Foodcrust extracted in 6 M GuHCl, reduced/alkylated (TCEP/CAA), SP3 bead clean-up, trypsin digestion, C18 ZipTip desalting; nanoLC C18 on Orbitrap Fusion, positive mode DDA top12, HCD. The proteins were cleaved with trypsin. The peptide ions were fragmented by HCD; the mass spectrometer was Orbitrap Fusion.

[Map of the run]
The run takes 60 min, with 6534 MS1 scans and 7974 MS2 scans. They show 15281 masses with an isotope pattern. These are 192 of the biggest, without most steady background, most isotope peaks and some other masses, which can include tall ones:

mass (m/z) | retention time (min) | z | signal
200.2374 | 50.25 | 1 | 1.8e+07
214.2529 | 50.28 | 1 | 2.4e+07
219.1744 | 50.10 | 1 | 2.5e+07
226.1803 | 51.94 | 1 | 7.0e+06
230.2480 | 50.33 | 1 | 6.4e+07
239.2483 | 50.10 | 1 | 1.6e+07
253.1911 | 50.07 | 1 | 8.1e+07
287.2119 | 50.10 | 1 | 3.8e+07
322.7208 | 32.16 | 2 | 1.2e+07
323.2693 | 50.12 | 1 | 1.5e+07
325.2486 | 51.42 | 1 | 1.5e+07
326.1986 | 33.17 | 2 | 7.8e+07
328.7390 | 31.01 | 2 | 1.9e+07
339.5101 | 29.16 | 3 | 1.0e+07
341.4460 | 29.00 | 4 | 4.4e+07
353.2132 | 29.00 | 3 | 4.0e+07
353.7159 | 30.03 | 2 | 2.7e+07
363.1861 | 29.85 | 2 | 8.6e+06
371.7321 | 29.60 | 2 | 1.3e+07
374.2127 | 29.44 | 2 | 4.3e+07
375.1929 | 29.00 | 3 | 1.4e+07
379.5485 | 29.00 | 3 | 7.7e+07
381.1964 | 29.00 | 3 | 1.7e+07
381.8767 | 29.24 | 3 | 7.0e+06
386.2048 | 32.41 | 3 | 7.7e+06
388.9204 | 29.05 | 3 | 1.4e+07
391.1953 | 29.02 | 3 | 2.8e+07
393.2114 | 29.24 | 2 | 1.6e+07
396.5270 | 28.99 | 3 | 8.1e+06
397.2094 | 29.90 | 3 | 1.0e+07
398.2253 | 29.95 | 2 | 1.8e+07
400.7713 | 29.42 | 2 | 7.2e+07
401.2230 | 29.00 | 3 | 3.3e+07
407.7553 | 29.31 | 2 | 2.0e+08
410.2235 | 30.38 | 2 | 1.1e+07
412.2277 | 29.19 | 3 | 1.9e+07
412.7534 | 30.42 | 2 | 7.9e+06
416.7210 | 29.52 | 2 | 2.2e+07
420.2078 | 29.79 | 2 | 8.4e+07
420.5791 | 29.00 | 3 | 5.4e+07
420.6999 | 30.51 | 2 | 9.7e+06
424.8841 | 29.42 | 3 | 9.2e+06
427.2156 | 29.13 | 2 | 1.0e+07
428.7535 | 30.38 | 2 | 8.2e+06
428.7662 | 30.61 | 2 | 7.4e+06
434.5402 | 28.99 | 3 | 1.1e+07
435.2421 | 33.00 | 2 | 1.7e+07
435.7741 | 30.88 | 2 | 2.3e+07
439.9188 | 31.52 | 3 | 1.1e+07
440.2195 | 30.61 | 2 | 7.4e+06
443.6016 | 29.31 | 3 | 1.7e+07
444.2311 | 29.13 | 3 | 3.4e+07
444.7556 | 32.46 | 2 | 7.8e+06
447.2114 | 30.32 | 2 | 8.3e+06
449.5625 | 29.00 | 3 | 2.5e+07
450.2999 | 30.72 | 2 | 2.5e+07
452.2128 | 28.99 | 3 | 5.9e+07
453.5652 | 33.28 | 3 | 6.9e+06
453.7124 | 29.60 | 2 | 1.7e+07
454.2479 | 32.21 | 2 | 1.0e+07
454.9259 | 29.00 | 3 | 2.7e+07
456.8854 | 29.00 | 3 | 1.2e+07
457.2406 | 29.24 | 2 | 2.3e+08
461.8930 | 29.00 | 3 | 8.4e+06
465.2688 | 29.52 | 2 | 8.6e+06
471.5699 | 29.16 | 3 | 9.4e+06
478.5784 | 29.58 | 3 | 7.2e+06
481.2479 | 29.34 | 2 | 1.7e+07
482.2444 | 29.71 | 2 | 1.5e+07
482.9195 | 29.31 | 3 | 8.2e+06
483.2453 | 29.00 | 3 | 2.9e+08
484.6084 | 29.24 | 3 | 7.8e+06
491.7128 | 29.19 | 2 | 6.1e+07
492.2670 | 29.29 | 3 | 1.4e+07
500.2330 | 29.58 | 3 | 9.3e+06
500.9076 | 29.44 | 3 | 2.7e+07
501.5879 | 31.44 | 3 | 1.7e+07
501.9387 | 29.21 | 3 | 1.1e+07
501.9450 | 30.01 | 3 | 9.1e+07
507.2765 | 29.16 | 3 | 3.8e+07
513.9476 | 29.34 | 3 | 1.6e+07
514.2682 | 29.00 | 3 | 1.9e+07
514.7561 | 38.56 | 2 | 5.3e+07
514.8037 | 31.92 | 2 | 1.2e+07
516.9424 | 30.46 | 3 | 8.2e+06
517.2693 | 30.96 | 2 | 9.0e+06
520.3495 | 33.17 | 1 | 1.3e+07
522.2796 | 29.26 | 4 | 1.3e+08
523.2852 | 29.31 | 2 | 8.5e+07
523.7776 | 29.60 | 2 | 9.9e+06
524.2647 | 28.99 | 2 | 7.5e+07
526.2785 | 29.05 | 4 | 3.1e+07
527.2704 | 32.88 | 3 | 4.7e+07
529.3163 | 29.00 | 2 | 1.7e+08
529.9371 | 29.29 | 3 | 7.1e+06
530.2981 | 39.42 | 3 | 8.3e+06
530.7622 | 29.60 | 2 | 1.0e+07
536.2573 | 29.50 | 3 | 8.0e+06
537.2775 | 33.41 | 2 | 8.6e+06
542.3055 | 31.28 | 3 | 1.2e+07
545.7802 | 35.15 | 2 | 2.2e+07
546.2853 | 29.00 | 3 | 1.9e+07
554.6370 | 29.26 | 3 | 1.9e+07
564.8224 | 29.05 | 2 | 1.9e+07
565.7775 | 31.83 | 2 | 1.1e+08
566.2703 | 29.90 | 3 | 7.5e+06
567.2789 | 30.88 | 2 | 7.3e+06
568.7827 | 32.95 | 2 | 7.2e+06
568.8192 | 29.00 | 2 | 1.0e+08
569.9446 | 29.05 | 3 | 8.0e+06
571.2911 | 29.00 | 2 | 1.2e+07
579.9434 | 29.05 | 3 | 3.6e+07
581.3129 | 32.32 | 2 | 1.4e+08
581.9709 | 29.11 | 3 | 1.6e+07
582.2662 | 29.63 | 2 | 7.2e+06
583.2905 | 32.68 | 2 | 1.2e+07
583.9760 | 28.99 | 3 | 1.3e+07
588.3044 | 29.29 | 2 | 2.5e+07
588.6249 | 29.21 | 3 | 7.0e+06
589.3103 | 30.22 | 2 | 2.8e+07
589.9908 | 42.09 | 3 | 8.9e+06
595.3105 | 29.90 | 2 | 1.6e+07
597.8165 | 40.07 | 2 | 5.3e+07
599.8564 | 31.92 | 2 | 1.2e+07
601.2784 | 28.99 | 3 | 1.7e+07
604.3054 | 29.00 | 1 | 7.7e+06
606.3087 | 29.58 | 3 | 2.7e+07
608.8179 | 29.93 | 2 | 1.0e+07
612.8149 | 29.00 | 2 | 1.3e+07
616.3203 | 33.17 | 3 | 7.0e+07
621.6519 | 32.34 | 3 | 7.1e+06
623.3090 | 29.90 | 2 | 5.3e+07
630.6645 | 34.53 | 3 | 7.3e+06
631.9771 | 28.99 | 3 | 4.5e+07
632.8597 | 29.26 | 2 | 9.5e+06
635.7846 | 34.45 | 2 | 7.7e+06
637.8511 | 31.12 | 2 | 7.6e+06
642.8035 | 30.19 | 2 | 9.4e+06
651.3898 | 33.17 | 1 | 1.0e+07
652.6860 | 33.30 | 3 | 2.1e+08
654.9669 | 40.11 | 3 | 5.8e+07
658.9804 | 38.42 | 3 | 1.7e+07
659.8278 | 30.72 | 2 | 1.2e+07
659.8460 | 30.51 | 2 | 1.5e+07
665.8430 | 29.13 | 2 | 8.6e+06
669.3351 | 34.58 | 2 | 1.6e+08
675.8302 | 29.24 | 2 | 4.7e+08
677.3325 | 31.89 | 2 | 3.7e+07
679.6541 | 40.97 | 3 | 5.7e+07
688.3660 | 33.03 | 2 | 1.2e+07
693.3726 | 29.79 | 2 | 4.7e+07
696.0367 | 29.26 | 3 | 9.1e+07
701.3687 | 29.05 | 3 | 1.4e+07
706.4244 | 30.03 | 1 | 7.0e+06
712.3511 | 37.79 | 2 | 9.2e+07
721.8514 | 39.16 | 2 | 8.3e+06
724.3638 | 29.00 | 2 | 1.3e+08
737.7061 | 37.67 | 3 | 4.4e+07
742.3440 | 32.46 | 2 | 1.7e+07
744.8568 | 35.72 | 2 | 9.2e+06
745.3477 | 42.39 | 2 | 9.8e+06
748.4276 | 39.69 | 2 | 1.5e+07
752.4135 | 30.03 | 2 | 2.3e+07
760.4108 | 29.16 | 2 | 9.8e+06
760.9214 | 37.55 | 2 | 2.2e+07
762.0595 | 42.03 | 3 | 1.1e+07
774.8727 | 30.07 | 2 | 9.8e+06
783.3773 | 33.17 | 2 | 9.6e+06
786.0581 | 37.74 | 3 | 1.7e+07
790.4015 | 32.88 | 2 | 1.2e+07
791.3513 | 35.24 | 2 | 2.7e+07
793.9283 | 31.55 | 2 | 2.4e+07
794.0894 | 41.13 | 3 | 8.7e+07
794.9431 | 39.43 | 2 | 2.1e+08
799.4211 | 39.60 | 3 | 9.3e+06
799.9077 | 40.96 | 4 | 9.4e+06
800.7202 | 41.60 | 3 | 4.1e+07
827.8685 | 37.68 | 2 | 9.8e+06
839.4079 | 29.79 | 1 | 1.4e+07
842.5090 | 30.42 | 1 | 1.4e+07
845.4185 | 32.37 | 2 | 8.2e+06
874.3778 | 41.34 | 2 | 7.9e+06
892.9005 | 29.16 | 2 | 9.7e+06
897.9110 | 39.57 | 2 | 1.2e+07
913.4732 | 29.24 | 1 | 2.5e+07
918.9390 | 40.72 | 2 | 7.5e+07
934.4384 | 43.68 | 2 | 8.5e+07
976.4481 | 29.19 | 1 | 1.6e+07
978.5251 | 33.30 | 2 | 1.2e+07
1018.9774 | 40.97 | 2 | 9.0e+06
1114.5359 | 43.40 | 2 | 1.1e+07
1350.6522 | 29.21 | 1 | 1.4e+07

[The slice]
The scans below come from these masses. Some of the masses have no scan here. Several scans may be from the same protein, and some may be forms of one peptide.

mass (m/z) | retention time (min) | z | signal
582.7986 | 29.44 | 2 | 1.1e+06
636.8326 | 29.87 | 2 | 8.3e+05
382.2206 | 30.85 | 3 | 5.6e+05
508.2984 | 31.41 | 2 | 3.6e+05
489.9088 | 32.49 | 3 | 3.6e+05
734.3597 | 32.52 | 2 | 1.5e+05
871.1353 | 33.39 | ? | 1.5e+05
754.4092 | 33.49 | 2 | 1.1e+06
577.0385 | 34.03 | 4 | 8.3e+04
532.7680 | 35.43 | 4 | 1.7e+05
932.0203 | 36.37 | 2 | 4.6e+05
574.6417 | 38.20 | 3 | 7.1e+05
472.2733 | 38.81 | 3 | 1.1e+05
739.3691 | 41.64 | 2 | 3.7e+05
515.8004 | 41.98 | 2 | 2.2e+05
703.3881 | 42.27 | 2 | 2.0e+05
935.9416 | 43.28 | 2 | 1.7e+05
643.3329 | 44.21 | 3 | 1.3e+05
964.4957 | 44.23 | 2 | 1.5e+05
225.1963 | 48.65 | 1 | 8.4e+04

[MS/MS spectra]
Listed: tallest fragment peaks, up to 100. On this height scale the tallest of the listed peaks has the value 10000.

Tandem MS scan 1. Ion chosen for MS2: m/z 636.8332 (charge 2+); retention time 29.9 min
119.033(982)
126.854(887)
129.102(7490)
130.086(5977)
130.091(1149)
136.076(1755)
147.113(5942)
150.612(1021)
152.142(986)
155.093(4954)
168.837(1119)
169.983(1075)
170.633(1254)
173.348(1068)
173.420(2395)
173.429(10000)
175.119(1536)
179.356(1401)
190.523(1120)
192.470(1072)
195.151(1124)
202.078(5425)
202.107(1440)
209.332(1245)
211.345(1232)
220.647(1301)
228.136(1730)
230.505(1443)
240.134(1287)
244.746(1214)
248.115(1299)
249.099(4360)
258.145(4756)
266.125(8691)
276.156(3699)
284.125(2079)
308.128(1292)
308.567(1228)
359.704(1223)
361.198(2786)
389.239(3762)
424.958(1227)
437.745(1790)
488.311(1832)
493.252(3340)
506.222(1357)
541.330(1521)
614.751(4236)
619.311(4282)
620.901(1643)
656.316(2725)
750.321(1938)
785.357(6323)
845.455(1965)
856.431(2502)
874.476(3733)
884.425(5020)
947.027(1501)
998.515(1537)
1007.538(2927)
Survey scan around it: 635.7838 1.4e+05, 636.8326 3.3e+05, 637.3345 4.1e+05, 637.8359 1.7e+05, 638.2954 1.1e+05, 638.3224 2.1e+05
Match: HQLNYEVLEK
ID confidence: very strong, 99%
Protein: Myomesin-2 isoform X1 (LOC100194684, A0A1S3L6A0, Salmo salar)
Assignments:
147.11  y1
276.16  y2
389.24  y3
488.31  y4
1007.54  y8
266.13  b2
493.25  b4
656.32  b5
785.36  b6
884.43  b7
129.10  y1-H2O
130.09  y1-NH3
258.15  y2-H2O
248.12  b2-H2O
249.10  b2-NH3
361.20  b3-H2O
856.43  a7
228.14  int(LN)
506.22  int(NYEV)
136.08  immonium Y

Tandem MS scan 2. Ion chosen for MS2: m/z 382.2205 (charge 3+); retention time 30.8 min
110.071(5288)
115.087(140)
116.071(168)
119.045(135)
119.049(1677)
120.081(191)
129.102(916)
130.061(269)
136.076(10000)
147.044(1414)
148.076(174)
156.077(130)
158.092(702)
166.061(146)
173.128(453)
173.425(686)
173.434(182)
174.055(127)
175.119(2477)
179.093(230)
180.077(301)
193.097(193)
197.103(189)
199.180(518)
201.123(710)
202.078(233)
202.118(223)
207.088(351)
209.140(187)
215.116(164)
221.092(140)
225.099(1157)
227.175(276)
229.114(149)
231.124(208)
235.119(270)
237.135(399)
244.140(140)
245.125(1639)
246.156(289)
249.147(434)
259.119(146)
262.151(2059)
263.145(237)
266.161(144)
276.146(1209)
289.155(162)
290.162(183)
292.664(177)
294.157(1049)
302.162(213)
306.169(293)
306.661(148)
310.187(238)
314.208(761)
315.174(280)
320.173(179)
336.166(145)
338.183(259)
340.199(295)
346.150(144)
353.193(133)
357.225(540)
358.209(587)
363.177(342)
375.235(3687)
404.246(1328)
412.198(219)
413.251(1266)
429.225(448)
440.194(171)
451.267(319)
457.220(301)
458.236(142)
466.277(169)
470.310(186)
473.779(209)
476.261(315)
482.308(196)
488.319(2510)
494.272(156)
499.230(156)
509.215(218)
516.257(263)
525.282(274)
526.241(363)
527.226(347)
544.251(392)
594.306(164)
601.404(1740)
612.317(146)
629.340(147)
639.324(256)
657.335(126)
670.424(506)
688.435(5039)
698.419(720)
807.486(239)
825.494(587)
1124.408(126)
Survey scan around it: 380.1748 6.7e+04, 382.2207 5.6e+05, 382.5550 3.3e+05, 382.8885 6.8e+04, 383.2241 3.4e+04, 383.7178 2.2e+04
Match: YGVHSLIISR
ID confidence: very strong, 99%
Protein: Myomesin-2 isoform X1 (LOC100194684, A0A1S3L6A0, Salmo salar)
Assignments:
175.12  y1
262.15  y2
375.24  y3
488.32  y4
601.40  y5
688.44  y6
825.49  y7
413.25  y7^2+
221.09  b2
457.22  b4
229.11  b4^2+
544.25  b5
657.34  b6
158.09  y1-NH3
244.14  y2-H2O
245.13  y2-NH3
357.23  y3-H2O
358.21  y3-NH3
470.31  y4-H2O
670.42  y6-H2O
807.49  y7-H2O
404.25  y7-H2O^2+
526.24  b5-H2O
639.32  b6-H2O
193.10  a2
429.23  a4
516.26  a5
629.34  a6
173.13  int(SL-CO)
197.10  int(HS-CO)
199.18  int(LI-CO)
201.12  int(SL)
207.09  int(HS-H2O)
209.14  int(VH-CO)
225.10  int(HS)
227.18  int(LI)
237.14  int(VH)
294.16  int(GVH)
314.21  int(SLI)
320.17  int(HSL-H2O)
338.18  int(HSL)
451.27  int(HSLI)
110.07  immonium H
136.08  immonium Y

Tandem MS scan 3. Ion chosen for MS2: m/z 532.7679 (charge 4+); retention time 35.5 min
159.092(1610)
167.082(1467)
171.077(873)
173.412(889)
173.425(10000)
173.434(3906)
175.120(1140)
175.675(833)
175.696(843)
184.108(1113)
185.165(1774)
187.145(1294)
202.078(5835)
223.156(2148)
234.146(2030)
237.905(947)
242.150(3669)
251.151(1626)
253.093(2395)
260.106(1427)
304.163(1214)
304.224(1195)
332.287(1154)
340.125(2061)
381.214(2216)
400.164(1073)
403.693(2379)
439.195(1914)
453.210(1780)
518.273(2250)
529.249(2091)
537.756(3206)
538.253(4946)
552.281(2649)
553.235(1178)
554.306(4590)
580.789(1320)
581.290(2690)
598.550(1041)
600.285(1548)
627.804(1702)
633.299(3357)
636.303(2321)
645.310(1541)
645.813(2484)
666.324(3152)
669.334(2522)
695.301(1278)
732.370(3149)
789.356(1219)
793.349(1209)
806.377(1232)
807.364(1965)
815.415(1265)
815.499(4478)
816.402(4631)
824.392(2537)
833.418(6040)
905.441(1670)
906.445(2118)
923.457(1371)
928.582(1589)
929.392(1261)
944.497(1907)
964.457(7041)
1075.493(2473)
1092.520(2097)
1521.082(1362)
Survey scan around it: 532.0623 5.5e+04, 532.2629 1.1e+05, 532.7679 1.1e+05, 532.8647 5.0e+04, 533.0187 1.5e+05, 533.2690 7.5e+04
Match: ISHDVNTGVIQMTVDHFSK
ID confidence: very strong, 99%
Protein: Myomesin-2 isoform X1 (LOC100194684, A0A1S3L6A0, Salmo salar)
Assignments:
234.15  y2
381.21  y3
518.27  y4
633.30  y5
732.37  y6
833.42  y7
964.46  y8
1092.52  y9
453.21  b4
552.28  b5
666.32  b6
824.39  b8
923.46  b9
1075.49  y9-NH3
537.76  y9-H2O^2+
538.25  y9-NH3^2+
806.38  b8-H2O
807.36  b8-NH3
403.69  b8-H2O^2+
905.44  b9-H2O
242.15  int(IQ)
253.09  int(HD)
260.11  int(QM)
340.13  int(SHD)
400.16  int(DHF)
439.20  int(SHDV)
Probable second peptide in the scan: AKELHEWMQTLESEKFDHIER [z=5] - y1 175.12, y2 304.16, y4 554.31, y5 669.33, y6 816.40, y7 944.50

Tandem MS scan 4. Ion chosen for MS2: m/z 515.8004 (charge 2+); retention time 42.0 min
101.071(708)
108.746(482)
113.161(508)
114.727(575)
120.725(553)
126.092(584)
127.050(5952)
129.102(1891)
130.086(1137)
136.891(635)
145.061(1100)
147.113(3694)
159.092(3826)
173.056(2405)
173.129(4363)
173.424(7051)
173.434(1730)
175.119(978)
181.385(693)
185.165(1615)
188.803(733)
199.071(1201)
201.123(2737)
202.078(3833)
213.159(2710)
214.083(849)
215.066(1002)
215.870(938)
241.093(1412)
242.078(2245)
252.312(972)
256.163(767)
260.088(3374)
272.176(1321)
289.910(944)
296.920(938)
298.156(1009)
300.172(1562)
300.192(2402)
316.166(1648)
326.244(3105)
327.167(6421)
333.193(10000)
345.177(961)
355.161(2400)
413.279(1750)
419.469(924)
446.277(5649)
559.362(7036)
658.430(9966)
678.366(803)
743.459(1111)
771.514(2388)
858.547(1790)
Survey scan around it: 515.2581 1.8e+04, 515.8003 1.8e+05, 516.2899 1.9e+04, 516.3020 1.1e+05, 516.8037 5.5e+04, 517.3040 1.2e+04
Match: GDSLVILWK
ID confidence: very strong, 99%
Protein: Myomesin-2 isoform X1 (LOC100194684, A0A1S3L6A0, Salmo salar)
Assignments:
147.11  y1
333.19  y2
446.28  y3
559.36  y4
658.43  y5
771.51  y6
858.55  y7
173.06  b2
260.09  b3
129.10  y1-H2O
130.09  y1-NH3
316.17  y2-NH3
242.08  b3-H2O
355.16  b4-H2O
145.06  a2
173.13  int(SL-CO)
185.17  int(LV-CO)
201.12  int(SL)
213.16  int(LV)
272.18  int(LW-CO)
300.17  int(LW)
300.19  int(SLV)
326.24  int(LVI)
413.28  int(SLVI)
159.09  immonium W

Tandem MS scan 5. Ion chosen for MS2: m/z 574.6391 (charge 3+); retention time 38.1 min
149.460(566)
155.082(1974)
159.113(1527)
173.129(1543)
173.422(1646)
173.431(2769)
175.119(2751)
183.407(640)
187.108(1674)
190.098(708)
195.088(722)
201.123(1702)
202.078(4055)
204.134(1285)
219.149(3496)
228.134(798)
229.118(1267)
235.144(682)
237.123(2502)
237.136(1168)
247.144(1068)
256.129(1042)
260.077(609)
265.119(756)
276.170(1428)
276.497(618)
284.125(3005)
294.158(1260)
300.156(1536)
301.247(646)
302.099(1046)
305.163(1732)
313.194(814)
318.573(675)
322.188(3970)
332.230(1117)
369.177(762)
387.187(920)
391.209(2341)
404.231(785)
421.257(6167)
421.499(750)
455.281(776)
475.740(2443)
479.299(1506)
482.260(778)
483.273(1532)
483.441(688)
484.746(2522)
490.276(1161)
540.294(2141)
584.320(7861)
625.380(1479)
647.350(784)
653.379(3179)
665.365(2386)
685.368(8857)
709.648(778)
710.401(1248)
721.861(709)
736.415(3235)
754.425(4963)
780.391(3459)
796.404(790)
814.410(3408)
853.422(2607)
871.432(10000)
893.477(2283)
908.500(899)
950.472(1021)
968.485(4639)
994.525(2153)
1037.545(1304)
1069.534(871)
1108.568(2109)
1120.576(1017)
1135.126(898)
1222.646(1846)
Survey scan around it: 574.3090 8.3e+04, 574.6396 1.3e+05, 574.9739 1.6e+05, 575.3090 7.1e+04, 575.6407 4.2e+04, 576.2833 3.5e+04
Match: FVVHGLTPGETYVFR
ID confidence: very strong, 99%
Protein: Myomesin-2 isoform X1 (LOC100194684, A0A1S3L6A0, Salmo salar)
Assignments:
175.12  y1
322.19  y2
421.26  y3
584.32  y4
685.37  y5
814.41  y6
871.43  y7
968.49  y8
484.75  y8^2+
1069.53  y9
247.14  b2
483.27  b4
540.29  b5
653.38  b6
754.43  b7
908.50  b9
1037.55  b10
305.16  y2-NH3
404.23  y3-NH3
796.40  y6-H2O
853.42  y7-H2O
950.47  y8-H2O
475.74  y8-H2O^2+
736.42  b7-H2O
1120.58  b11-H2O
219.15  a2
455.28  a4
625.38  a6
155.08  int(PG)
195.09  int(HG)
237.12  int(TY-CO)
237.14  int(VH)
256.13  int(TPG)
265.12  int(TY)
284.13  int(PGE)
294.16  int(VHG)
Probable second peptide in the scan: LSVEALNTLDGEFKGK [z=3] - b2 201.12, y2 204.13, y3 332.23, y4 479.30, y6 665.37, y7 780.39, y8 893.48, y9 994.53, y10 1108.57

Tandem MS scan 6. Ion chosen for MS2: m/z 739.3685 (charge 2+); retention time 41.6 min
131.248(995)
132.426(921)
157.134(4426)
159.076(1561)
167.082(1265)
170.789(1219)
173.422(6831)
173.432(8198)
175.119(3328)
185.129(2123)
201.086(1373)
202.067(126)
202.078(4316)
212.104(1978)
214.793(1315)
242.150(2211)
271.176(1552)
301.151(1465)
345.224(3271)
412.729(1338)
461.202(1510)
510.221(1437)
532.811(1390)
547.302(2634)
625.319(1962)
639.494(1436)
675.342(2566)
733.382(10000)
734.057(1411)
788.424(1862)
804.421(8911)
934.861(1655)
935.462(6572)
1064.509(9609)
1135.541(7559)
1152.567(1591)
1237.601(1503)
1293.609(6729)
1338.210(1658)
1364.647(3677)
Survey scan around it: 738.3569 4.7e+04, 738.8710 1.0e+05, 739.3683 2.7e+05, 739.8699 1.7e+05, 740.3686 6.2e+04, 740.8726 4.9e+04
Match: IAGTAEMAWMQIR
ID confidence: very strong, 99%
Protein: Myomesin-2 isoform X1 (LOC100194684, A0A1S3L6A0, Salmo salar)
Assignments:
175.12  y1
547.30  y4
733.38  y5
804.42  y6
935.46  y7
1064.51  y8
1135.54  y9
1293.61  y11
1364.65  y12
185.13  b2
242.15  b3
271.18  y2-NH3
157.13  a2
159.08  int(GT)
201.09  int(AE)
301.15  int(AGTA)

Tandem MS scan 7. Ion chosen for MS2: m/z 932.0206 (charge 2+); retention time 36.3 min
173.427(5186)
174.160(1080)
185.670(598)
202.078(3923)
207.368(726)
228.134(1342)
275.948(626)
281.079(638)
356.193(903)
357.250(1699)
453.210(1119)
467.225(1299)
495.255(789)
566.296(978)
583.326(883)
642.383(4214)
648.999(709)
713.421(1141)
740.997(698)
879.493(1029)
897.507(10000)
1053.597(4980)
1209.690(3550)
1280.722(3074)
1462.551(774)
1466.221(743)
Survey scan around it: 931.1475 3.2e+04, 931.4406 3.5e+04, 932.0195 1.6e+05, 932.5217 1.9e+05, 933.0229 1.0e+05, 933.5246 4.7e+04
Match: VQAGNLAGVGVPSAPSTPLK
ID confidence: strong, 90%
Protein: Myomesin-2 isoform X1 (LOC100194684, A0A1S3L6A0, Salmo salar)
Assignments:
357.25  y3
642.38  y6
713.42  y7
897.51  y9
1053.60  y11
1209.69  y13
1280.72  y14
228.13  b2
356.19  b4
583.33  b6
879.49  y9-H2O
453.21  b5-NH3
566.30  b6-NH3

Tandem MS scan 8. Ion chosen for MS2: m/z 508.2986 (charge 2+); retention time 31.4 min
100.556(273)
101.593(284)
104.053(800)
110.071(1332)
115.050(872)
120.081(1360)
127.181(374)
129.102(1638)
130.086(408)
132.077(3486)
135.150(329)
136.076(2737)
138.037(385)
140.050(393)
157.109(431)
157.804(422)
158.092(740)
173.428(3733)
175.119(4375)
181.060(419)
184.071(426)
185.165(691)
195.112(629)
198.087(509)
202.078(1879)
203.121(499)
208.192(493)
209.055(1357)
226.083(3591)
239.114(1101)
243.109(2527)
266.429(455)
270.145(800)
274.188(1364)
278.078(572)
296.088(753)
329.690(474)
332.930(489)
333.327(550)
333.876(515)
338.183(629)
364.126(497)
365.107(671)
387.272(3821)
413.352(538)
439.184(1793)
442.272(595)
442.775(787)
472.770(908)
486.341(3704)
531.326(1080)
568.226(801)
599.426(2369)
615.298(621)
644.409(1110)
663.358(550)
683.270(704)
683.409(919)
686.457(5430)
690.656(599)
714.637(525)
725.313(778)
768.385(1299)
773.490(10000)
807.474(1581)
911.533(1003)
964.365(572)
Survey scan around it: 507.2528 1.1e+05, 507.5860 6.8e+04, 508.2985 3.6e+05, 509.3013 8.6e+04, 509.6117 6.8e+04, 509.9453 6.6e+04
Match: NQSSLVLVR
ID confidence: very strong, 99%
Protein: a variant or close relative of Myomesin-2 isoform X1 (LOC100194684, A0A1S3L6A0, Salmo salar)
Assignments:
175.12  y1
274.19  y2
387.27  y3
486.34  y4
599.43  y5
686.46  y6
773.49  y7
243.11  b2
157.11  y1-H2O
158.09  y1-NH3
442.27  y8-H2O^2+
226.08  b2-NH3

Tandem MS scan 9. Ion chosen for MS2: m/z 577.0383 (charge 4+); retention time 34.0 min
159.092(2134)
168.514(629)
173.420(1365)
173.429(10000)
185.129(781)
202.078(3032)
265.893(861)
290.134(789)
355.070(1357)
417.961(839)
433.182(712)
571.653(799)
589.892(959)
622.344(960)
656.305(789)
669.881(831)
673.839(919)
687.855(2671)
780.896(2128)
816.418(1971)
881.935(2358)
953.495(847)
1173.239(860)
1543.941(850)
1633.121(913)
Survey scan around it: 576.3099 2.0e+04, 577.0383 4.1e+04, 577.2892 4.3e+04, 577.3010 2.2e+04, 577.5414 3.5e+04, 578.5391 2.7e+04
Match: IAGTAEMAWMQIREPSEKEK
ID confidence: strong, 90%
Protein: Myomesin-2 isoform X1 (LOC100194684, A0A1S3L6A0, Salmo salar)
Assignments:
622.34  y10^2+
687.86  y11^2+
780.90  y12^2+
816.42  y13^2+
881.94  y14^2+
185.13  b2
656.31  b7-H2O
159.09  immonium W

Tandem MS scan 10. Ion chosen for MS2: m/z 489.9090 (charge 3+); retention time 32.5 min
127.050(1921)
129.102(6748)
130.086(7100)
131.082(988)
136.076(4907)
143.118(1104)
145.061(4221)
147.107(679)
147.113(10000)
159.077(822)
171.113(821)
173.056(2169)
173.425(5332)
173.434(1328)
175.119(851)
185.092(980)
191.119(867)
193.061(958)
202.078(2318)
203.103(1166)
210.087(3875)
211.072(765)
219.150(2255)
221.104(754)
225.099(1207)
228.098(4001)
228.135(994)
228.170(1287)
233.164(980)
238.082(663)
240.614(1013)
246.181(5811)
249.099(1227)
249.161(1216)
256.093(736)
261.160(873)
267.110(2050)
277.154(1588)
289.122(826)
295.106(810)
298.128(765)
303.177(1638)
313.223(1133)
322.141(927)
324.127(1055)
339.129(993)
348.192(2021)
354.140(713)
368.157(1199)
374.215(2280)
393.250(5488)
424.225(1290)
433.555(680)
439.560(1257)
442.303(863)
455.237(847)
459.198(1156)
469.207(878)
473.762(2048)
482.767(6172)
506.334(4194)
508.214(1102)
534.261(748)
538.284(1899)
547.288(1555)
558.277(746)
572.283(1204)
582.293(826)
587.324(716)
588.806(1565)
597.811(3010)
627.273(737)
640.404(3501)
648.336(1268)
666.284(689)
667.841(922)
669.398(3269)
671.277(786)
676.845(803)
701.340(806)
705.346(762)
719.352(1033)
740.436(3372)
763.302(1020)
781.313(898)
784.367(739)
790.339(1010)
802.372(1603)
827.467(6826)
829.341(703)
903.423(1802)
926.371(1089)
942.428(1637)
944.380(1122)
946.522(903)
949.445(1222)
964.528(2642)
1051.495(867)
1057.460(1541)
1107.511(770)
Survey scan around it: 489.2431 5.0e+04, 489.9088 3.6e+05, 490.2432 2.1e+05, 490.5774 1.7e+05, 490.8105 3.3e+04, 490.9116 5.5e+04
Match: DGTTEHSAYLFVK
ID confidence: very strong, 99%
Protein: Myomesin-2 isoform X1 (LOC100194684, A0A1S3L6A0, Salmo salar)
Assignments:
147.11  y1
246.18  y2
393.25  y3
506.33  y4
669.40  y5
740.44  y6
827.47  y7
964.53  y8
482.77  y8^2+
547.29  y9^2+
597.81  y10^2+
648.34  y11^2+
676.85  y12^2+
173.06  b2
129.10  y1-H2O
130.09  y1-NH3
228.17  y2-H2O
946.52  y8-H2O
473.76  y8-H2O^2+
538.28  y9-H2O^2+
588.81  y10-H2O^2+
667.84  y12-H2O^2+
256.09  b3-H2O
781.31  b8-H2O
944.38  b9-H2O
1057.46  b10-H2O
145.06  a2
131.08  int(GT-CO)
159.08  int(GT)
185.09  int(TT-H2O)
203.10  int(TT)
225.10  int(HS)
233.16  int(LF-CO)
249.10  int(EH-H2O)
249.16  int(YL-CO)
261.16  int(LF)
267.11  int(EH)
277.15  int(YL)
322.14  int(SAY)
348.19  int(AYL)
354.14  int(EHS)
368.16  int(TEH)
424.23  int(YLF)
459.20  int(HSAY)
469.21  int(TTEH)
136.08  immonium Y

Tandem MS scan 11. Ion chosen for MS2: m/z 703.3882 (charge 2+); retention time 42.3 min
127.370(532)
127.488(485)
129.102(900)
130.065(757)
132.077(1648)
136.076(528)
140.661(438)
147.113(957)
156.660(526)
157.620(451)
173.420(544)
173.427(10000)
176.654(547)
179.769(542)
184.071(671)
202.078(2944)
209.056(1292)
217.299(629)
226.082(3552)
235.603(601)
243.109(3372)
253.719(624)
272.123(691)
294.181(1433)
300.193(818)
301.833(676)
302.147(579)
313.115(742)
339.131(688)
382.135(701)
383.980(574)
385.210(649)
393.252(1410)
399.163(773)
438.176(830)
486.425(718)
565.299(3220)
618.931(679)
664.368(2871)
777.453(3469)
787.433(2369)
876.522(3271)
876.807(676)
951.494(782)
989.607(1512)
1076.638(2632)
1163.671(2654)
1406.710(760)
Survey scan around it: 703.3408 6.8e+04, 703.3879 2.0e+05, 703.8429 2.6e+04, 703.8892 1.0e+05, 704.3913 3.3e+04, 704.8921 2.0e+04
Match: NQSSLVLVGDVFK
ID confidence: very strong, 99%
Protein: Myomesin-2 isoform X1 (LOC100194684, A0A1S3L6A0, Salmo salar)
Assignments:
147.11  y1
294.18  y2
393.25  y3
565.30  y5
664.37  y6
777.45  y7
876.52  y8
989.61  y9
1076.64  y10
1163.67  y11
243.11  b2
129.10  y1-H2O
226.08  b2-NH3
313.12  b3-NH3
399.16  b4-H2O
302.15  a3
272.12  int(VGD)
300.19  int(SLV)
385.21  int(LVGD)

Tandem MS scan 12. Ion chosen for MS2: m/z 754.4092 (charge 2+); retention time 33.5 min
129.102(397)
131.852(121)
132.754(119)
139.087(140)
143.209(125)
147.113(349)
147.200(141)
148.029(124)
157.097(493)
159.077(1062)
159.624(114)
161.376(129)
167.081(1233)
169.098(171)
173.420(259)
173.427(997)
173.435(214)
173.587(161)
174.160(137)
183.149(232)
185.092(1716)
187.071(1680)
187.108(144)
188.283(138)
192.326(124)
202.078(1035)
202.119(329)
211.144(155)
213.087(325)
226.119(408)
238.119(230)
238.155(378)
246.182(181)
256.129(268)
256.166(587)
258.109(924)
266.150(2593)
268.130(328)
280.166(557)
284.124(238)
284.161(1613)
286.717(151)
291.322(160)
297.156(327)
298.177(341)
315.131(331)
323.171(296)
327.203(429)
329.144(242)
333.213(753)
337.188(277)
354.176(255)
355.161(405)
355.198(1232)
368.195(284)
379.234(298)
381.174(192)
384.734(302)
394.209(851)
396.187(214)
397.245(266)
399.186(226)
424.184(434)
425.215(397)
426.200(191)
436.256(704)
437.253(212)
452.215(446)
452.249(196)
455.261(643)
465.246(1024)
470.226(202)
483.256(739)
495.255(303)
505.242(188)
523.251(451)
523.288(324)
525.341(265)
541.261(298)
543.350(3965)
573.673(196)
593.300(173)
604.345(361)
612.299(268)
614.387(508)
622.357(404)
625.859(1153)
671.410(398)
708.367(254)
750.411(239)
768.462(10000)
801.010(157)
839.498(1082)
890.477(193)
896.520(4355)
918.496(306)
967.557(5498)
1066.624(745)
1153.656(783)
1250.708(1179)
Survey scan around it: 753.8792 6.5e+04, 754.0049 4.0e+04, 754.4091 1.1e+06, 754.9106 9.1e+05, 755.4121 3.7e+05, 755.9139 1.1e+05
Match: DAAPSVAGAPGAPISVK
ID confidence: very strong, 99%
Protein: Myomesin-2 isoform X1 (LOC100194684, A0A1S3L6A0, Salmo salar)
Assignments:
147.11  y1
246.18  y2
333.21  y3
543.35  y5
614.39  y6
671.41  y7
768.46  y8
384.73  y8^2+
839.50  y9
896.52  y10
967.56  y11
1066.62  y12
1153.66  y13
1250.71  y14
625.86  y14^2+
187.07  b2
258.11  b3
355.16  b4
541.26  b6
612.30  b7
129.10  y1-H2O
525.34  y5-H2O
424.18  b5-H2O
523.25  b6-H2O
159.08  a2
157.10  int(PS-CO)
167.08  int(PS-H2O)
169.10  int(AP)
183.15  int(PI-CO)
185.09  int(PS)
187.11  int(SV)
211.14  int(PI)
226.12  int(GAP)
238.12  int(APS-H2O)
256.13  int(APS)
266.15  int(PSV-H2O)
280.17  int(PIS-H2O)
284.16  int(PSV)
297.16  int(AGAP)
298.18  int(PIS)
323.17  int(PGAP)
355.20  int(APSV)
397.25  int(PISV)
436.26  int(PGAPI)
483.26  int(PSVAGA)
523.29  int(PGAPIS)

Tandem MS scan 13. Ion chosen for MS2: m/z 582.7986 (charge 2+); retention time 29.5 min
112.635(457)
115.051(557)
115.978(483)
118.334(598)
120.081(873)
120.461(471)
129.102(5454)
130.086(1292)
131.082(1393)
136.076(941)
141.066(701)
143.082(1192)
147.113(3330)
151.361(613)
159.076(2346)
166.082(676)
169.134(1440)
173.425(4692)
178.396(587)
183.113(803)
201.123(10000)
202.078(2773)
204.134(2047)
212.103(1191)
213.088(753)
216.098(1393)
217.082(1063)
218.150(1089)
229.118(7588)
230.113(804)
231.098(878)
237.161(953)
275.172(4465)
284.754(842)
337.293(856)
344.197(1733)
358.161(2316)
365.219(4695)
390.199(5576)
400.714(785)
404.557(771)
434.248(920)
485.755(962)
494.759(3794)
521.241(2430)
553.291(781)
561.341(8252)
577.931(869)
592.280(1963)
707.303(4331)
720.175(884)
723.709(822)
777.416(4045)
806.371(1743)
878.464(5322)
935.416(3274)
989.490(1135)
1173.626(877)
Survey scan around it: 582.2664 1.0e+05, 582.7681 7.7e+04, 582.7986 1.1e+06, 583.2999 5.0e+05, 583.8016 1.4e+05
Match: ASQTSEPVFAK
ID confidence: very strong, 99%
Protein: Myomesin-2 isoform X1 (LOC100194684, A0A1S3L6A0, Salmo salar)
Assignments:
147.11  y1
218.15  y2
365.22  y3
561.34  y5
777.42  y7
878.46  y8
159.08  b2
129.10  y1-H2O
130.09  y1-NH3
201.12  y2-NH3
989.49  y9-NH3
494.76  y9-H2O^2+
141.07  b2-H2O
131.08  a2
344.20  int(PVF)
120.08  immonium F
Probable second peptide in the scan: VEEVDAMDAGK [z=2] - y2 204.13, b2 229.12, y3 275.17, b3 358.16, y4 390.20, y5 521.24, y6 592.28, y7 707.30, y8 806.37, y9 935.42

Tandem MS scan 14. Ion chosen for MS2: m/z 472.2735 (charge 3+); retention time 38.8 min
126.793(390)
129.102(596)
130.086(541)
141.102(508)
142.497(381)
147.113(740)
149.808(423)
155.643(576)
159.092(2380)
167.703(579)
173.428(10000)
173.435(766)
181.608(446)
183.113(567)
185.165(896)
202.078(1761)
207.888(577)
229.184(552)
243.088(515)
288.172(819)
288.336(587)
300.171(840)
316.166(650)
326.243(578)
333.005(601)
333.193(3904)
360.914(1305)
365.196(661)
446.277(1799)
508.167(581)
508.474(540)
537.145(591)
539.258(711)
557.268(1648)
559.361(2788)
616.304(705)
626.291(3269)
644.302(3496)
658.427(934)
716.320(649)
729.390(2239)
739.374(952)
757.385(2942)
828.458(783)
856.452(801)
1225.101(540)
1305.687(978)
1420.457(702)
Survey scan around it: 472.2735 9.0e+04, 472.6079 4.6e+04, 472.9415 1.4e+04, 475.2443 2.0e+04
Against scan 4, this peptide measures about 384.21 Da heavier. The peaks in common include scan 4's y1, y2, y3, y4 and y5. Moved by the same mass: that scan's b2 to 557.27 (b5 here), b3 to 644.30 (b6 here).
Match: EVRGDSLVILWK
ID confidence: very strong, 99%
Protein: Myomesin-2 isoform X1 (LOC100194684, A0A1S3L6A0, Salmo salar)
Assignments:
147.11  y1
333.19  y2
446.28  y3
559.36  y4
658.43  y5
557.27  b5
644.30  b6
757.39  b7
856.45  b8
129.10  y1-H2O
130.09  y1-NH3
316.17  y2-NH3
539.26  b5-H2O
626.29  b6-H2O
739.37  b7-H2O
616.30  a6
729.39  a7
828.46  a8
300.17  int(LW)
326.24  int(LVI)
159.09  immonium W

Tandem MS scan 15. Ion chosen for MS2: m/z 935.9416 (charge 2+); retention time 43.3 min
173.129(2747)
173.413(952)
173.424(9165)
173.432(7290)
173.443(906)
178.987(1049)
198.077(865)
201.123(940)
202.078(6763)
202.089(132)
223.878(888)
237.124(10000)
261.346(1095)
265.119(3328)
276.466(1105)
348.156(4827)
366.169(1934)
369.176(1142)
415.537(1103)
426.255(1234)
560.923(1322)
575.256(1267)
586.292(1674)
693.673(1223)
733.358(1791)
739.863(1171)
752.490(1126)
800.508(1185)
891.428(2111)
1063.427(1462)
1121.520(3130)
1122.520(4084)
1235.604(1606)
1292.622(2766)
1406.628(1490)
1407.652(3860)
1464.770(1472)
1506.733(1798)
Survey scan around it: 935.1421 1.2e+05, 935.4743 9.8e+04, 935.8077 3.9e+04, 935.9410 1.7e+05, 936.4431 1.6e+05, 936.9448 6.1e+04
Match: TYTVDGLTEGTFYEFK
ID confidence: strong, 90%
Protein: Myomesin-2 isoform X1 (LOC100194684, A0A1S3L6A0, Salmo salar)
Assignments:
586.29  y4
733.36  y5
891.43  y7
1121.52  y9
265.12  b2
366.17  b3
348.16  b3-H2O
237.12  a2
1122.52  y9 iso1

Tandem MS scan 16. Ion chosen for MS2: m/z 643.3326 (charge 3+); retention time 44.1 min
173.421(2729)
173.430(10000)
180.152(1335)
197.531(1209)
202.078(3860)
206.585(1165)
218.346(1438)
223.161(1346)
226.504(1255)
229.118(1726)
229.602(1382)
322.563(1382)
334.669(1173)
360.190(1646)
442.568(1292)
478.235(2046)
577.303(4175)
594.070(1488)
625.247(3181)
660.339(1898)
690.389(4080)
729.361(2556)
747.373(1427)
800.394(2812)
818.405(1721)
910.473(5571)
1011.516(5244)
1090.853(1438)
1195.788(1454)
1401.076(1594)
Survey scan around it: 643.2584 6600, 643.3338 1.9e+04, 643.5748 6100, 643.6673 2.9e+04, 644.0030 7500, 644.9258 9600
Match: APVYTGASAVTGYIVEMAK
ID confidence: strong, 90%
Protein: Myomesin-2 isoform X1 (LOC100194684, A0A1S3L6A0, Salmo salar)
Assignments:
478.24  y4
577.30  y5
690.39  y6
910.47  y8
1011.52  y9
660.34  b7
747.37  b8
818.41  b9
729.36  b8-H2O
800.39  b9-H2O
229.12  int(VE)
360.19  int(PVY)

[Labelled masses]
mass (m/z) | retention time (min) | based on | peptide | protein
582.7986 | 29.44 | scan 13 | ASQTSEPVFAK | Myomesin-2 isoform X1 (A0A1S3L6A0)
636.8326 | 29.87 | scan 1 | HQLNYEVLEK | Myomesin-2 isoform X1 (A0A1S3L6A0)
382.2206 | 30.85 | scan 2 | YGVHSLIISR | Myomesin-2 isoform X1 (A0A1S3L6A0)
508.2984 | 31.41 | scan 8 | NQSSLVLVR | a variant or close relative of Myomesin-2 isoform X1 (A0A1S3L6A0)
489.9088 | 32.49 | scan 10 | DGTTEHSAYLFVK | Myomesin-2 isoform X1 (A0A1S3L6A0)
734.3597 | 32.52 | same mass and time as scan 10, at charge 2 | DGTTEHSAYLFVK | Myomesin-2 isoform X1 (A0A1S3L6A0)
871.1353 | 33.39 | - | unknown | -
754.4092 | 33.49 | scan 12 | DAAPSVAGAPGAPISVK | Myomesin-2 isoform X1 (A0A1S3L6A0)
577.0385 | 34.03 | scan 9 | IAGTAEMAWMQIREPSEKEK | Myomesin-2 isoform X1 (A0A1S3L6A0)
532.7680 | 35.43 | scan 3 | ISHDVNTGVIQMTVDHFSK | Myomesin-2 isoform X1 (A0A1S3L6A0)
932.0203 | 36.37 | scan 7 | VQAGNLAGVGVPSAPSTPLK | Myomesin-2 isoform X1 (A0A1S3L6A0)
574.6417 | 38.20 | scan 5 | FVVHGLTPGETYVFR | Myomesin-2 isoform X1 (A0A1S3L6A0)
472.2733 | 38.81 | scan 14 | EVRGDSLVILWK | Myomesin-2 isoform X1 (A0A1S3L6A0)
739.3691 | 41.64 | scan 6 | IAGTAEMAWMQIR | Myomesin-2 isoform X1 (A0A1S3L6A0)
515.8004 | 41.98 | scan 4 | GDSLVILWK | Myomesin-2 isoform X1 (A0A1S3L6A0)
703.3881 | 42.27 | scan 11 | NQSSLVLVGDVFK | Myomesin-2 isoform X1 (A0A1S3L6A0)
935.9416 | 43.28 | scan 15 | TYTVDGLTEGTFYEFK | Myomesin-2 isoform X1 (A0A1S3L6A0)
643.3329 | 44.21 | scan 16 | APVYTGASAVTGYIVEMAK | Myomesin-2 isoform X1 (A0A1S3L6A0)
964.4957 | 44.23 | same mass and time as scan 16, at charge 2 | APVYTGASAVTGYIVEMAK | Myomesin-2 isoform X1 (A0A1S3L6A0)
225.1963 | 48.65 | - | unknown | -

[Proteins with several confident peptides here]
- Scans 1, 2, 3, 4, 5, 6, 7, 8, 9, 10, 11, 12, 13, 14, 15 and 16: 16 peptides of Myomesin-2 isoform X1 (LOC100194684, A0A1S3L6A0, Salmo salar) or of its close relatives.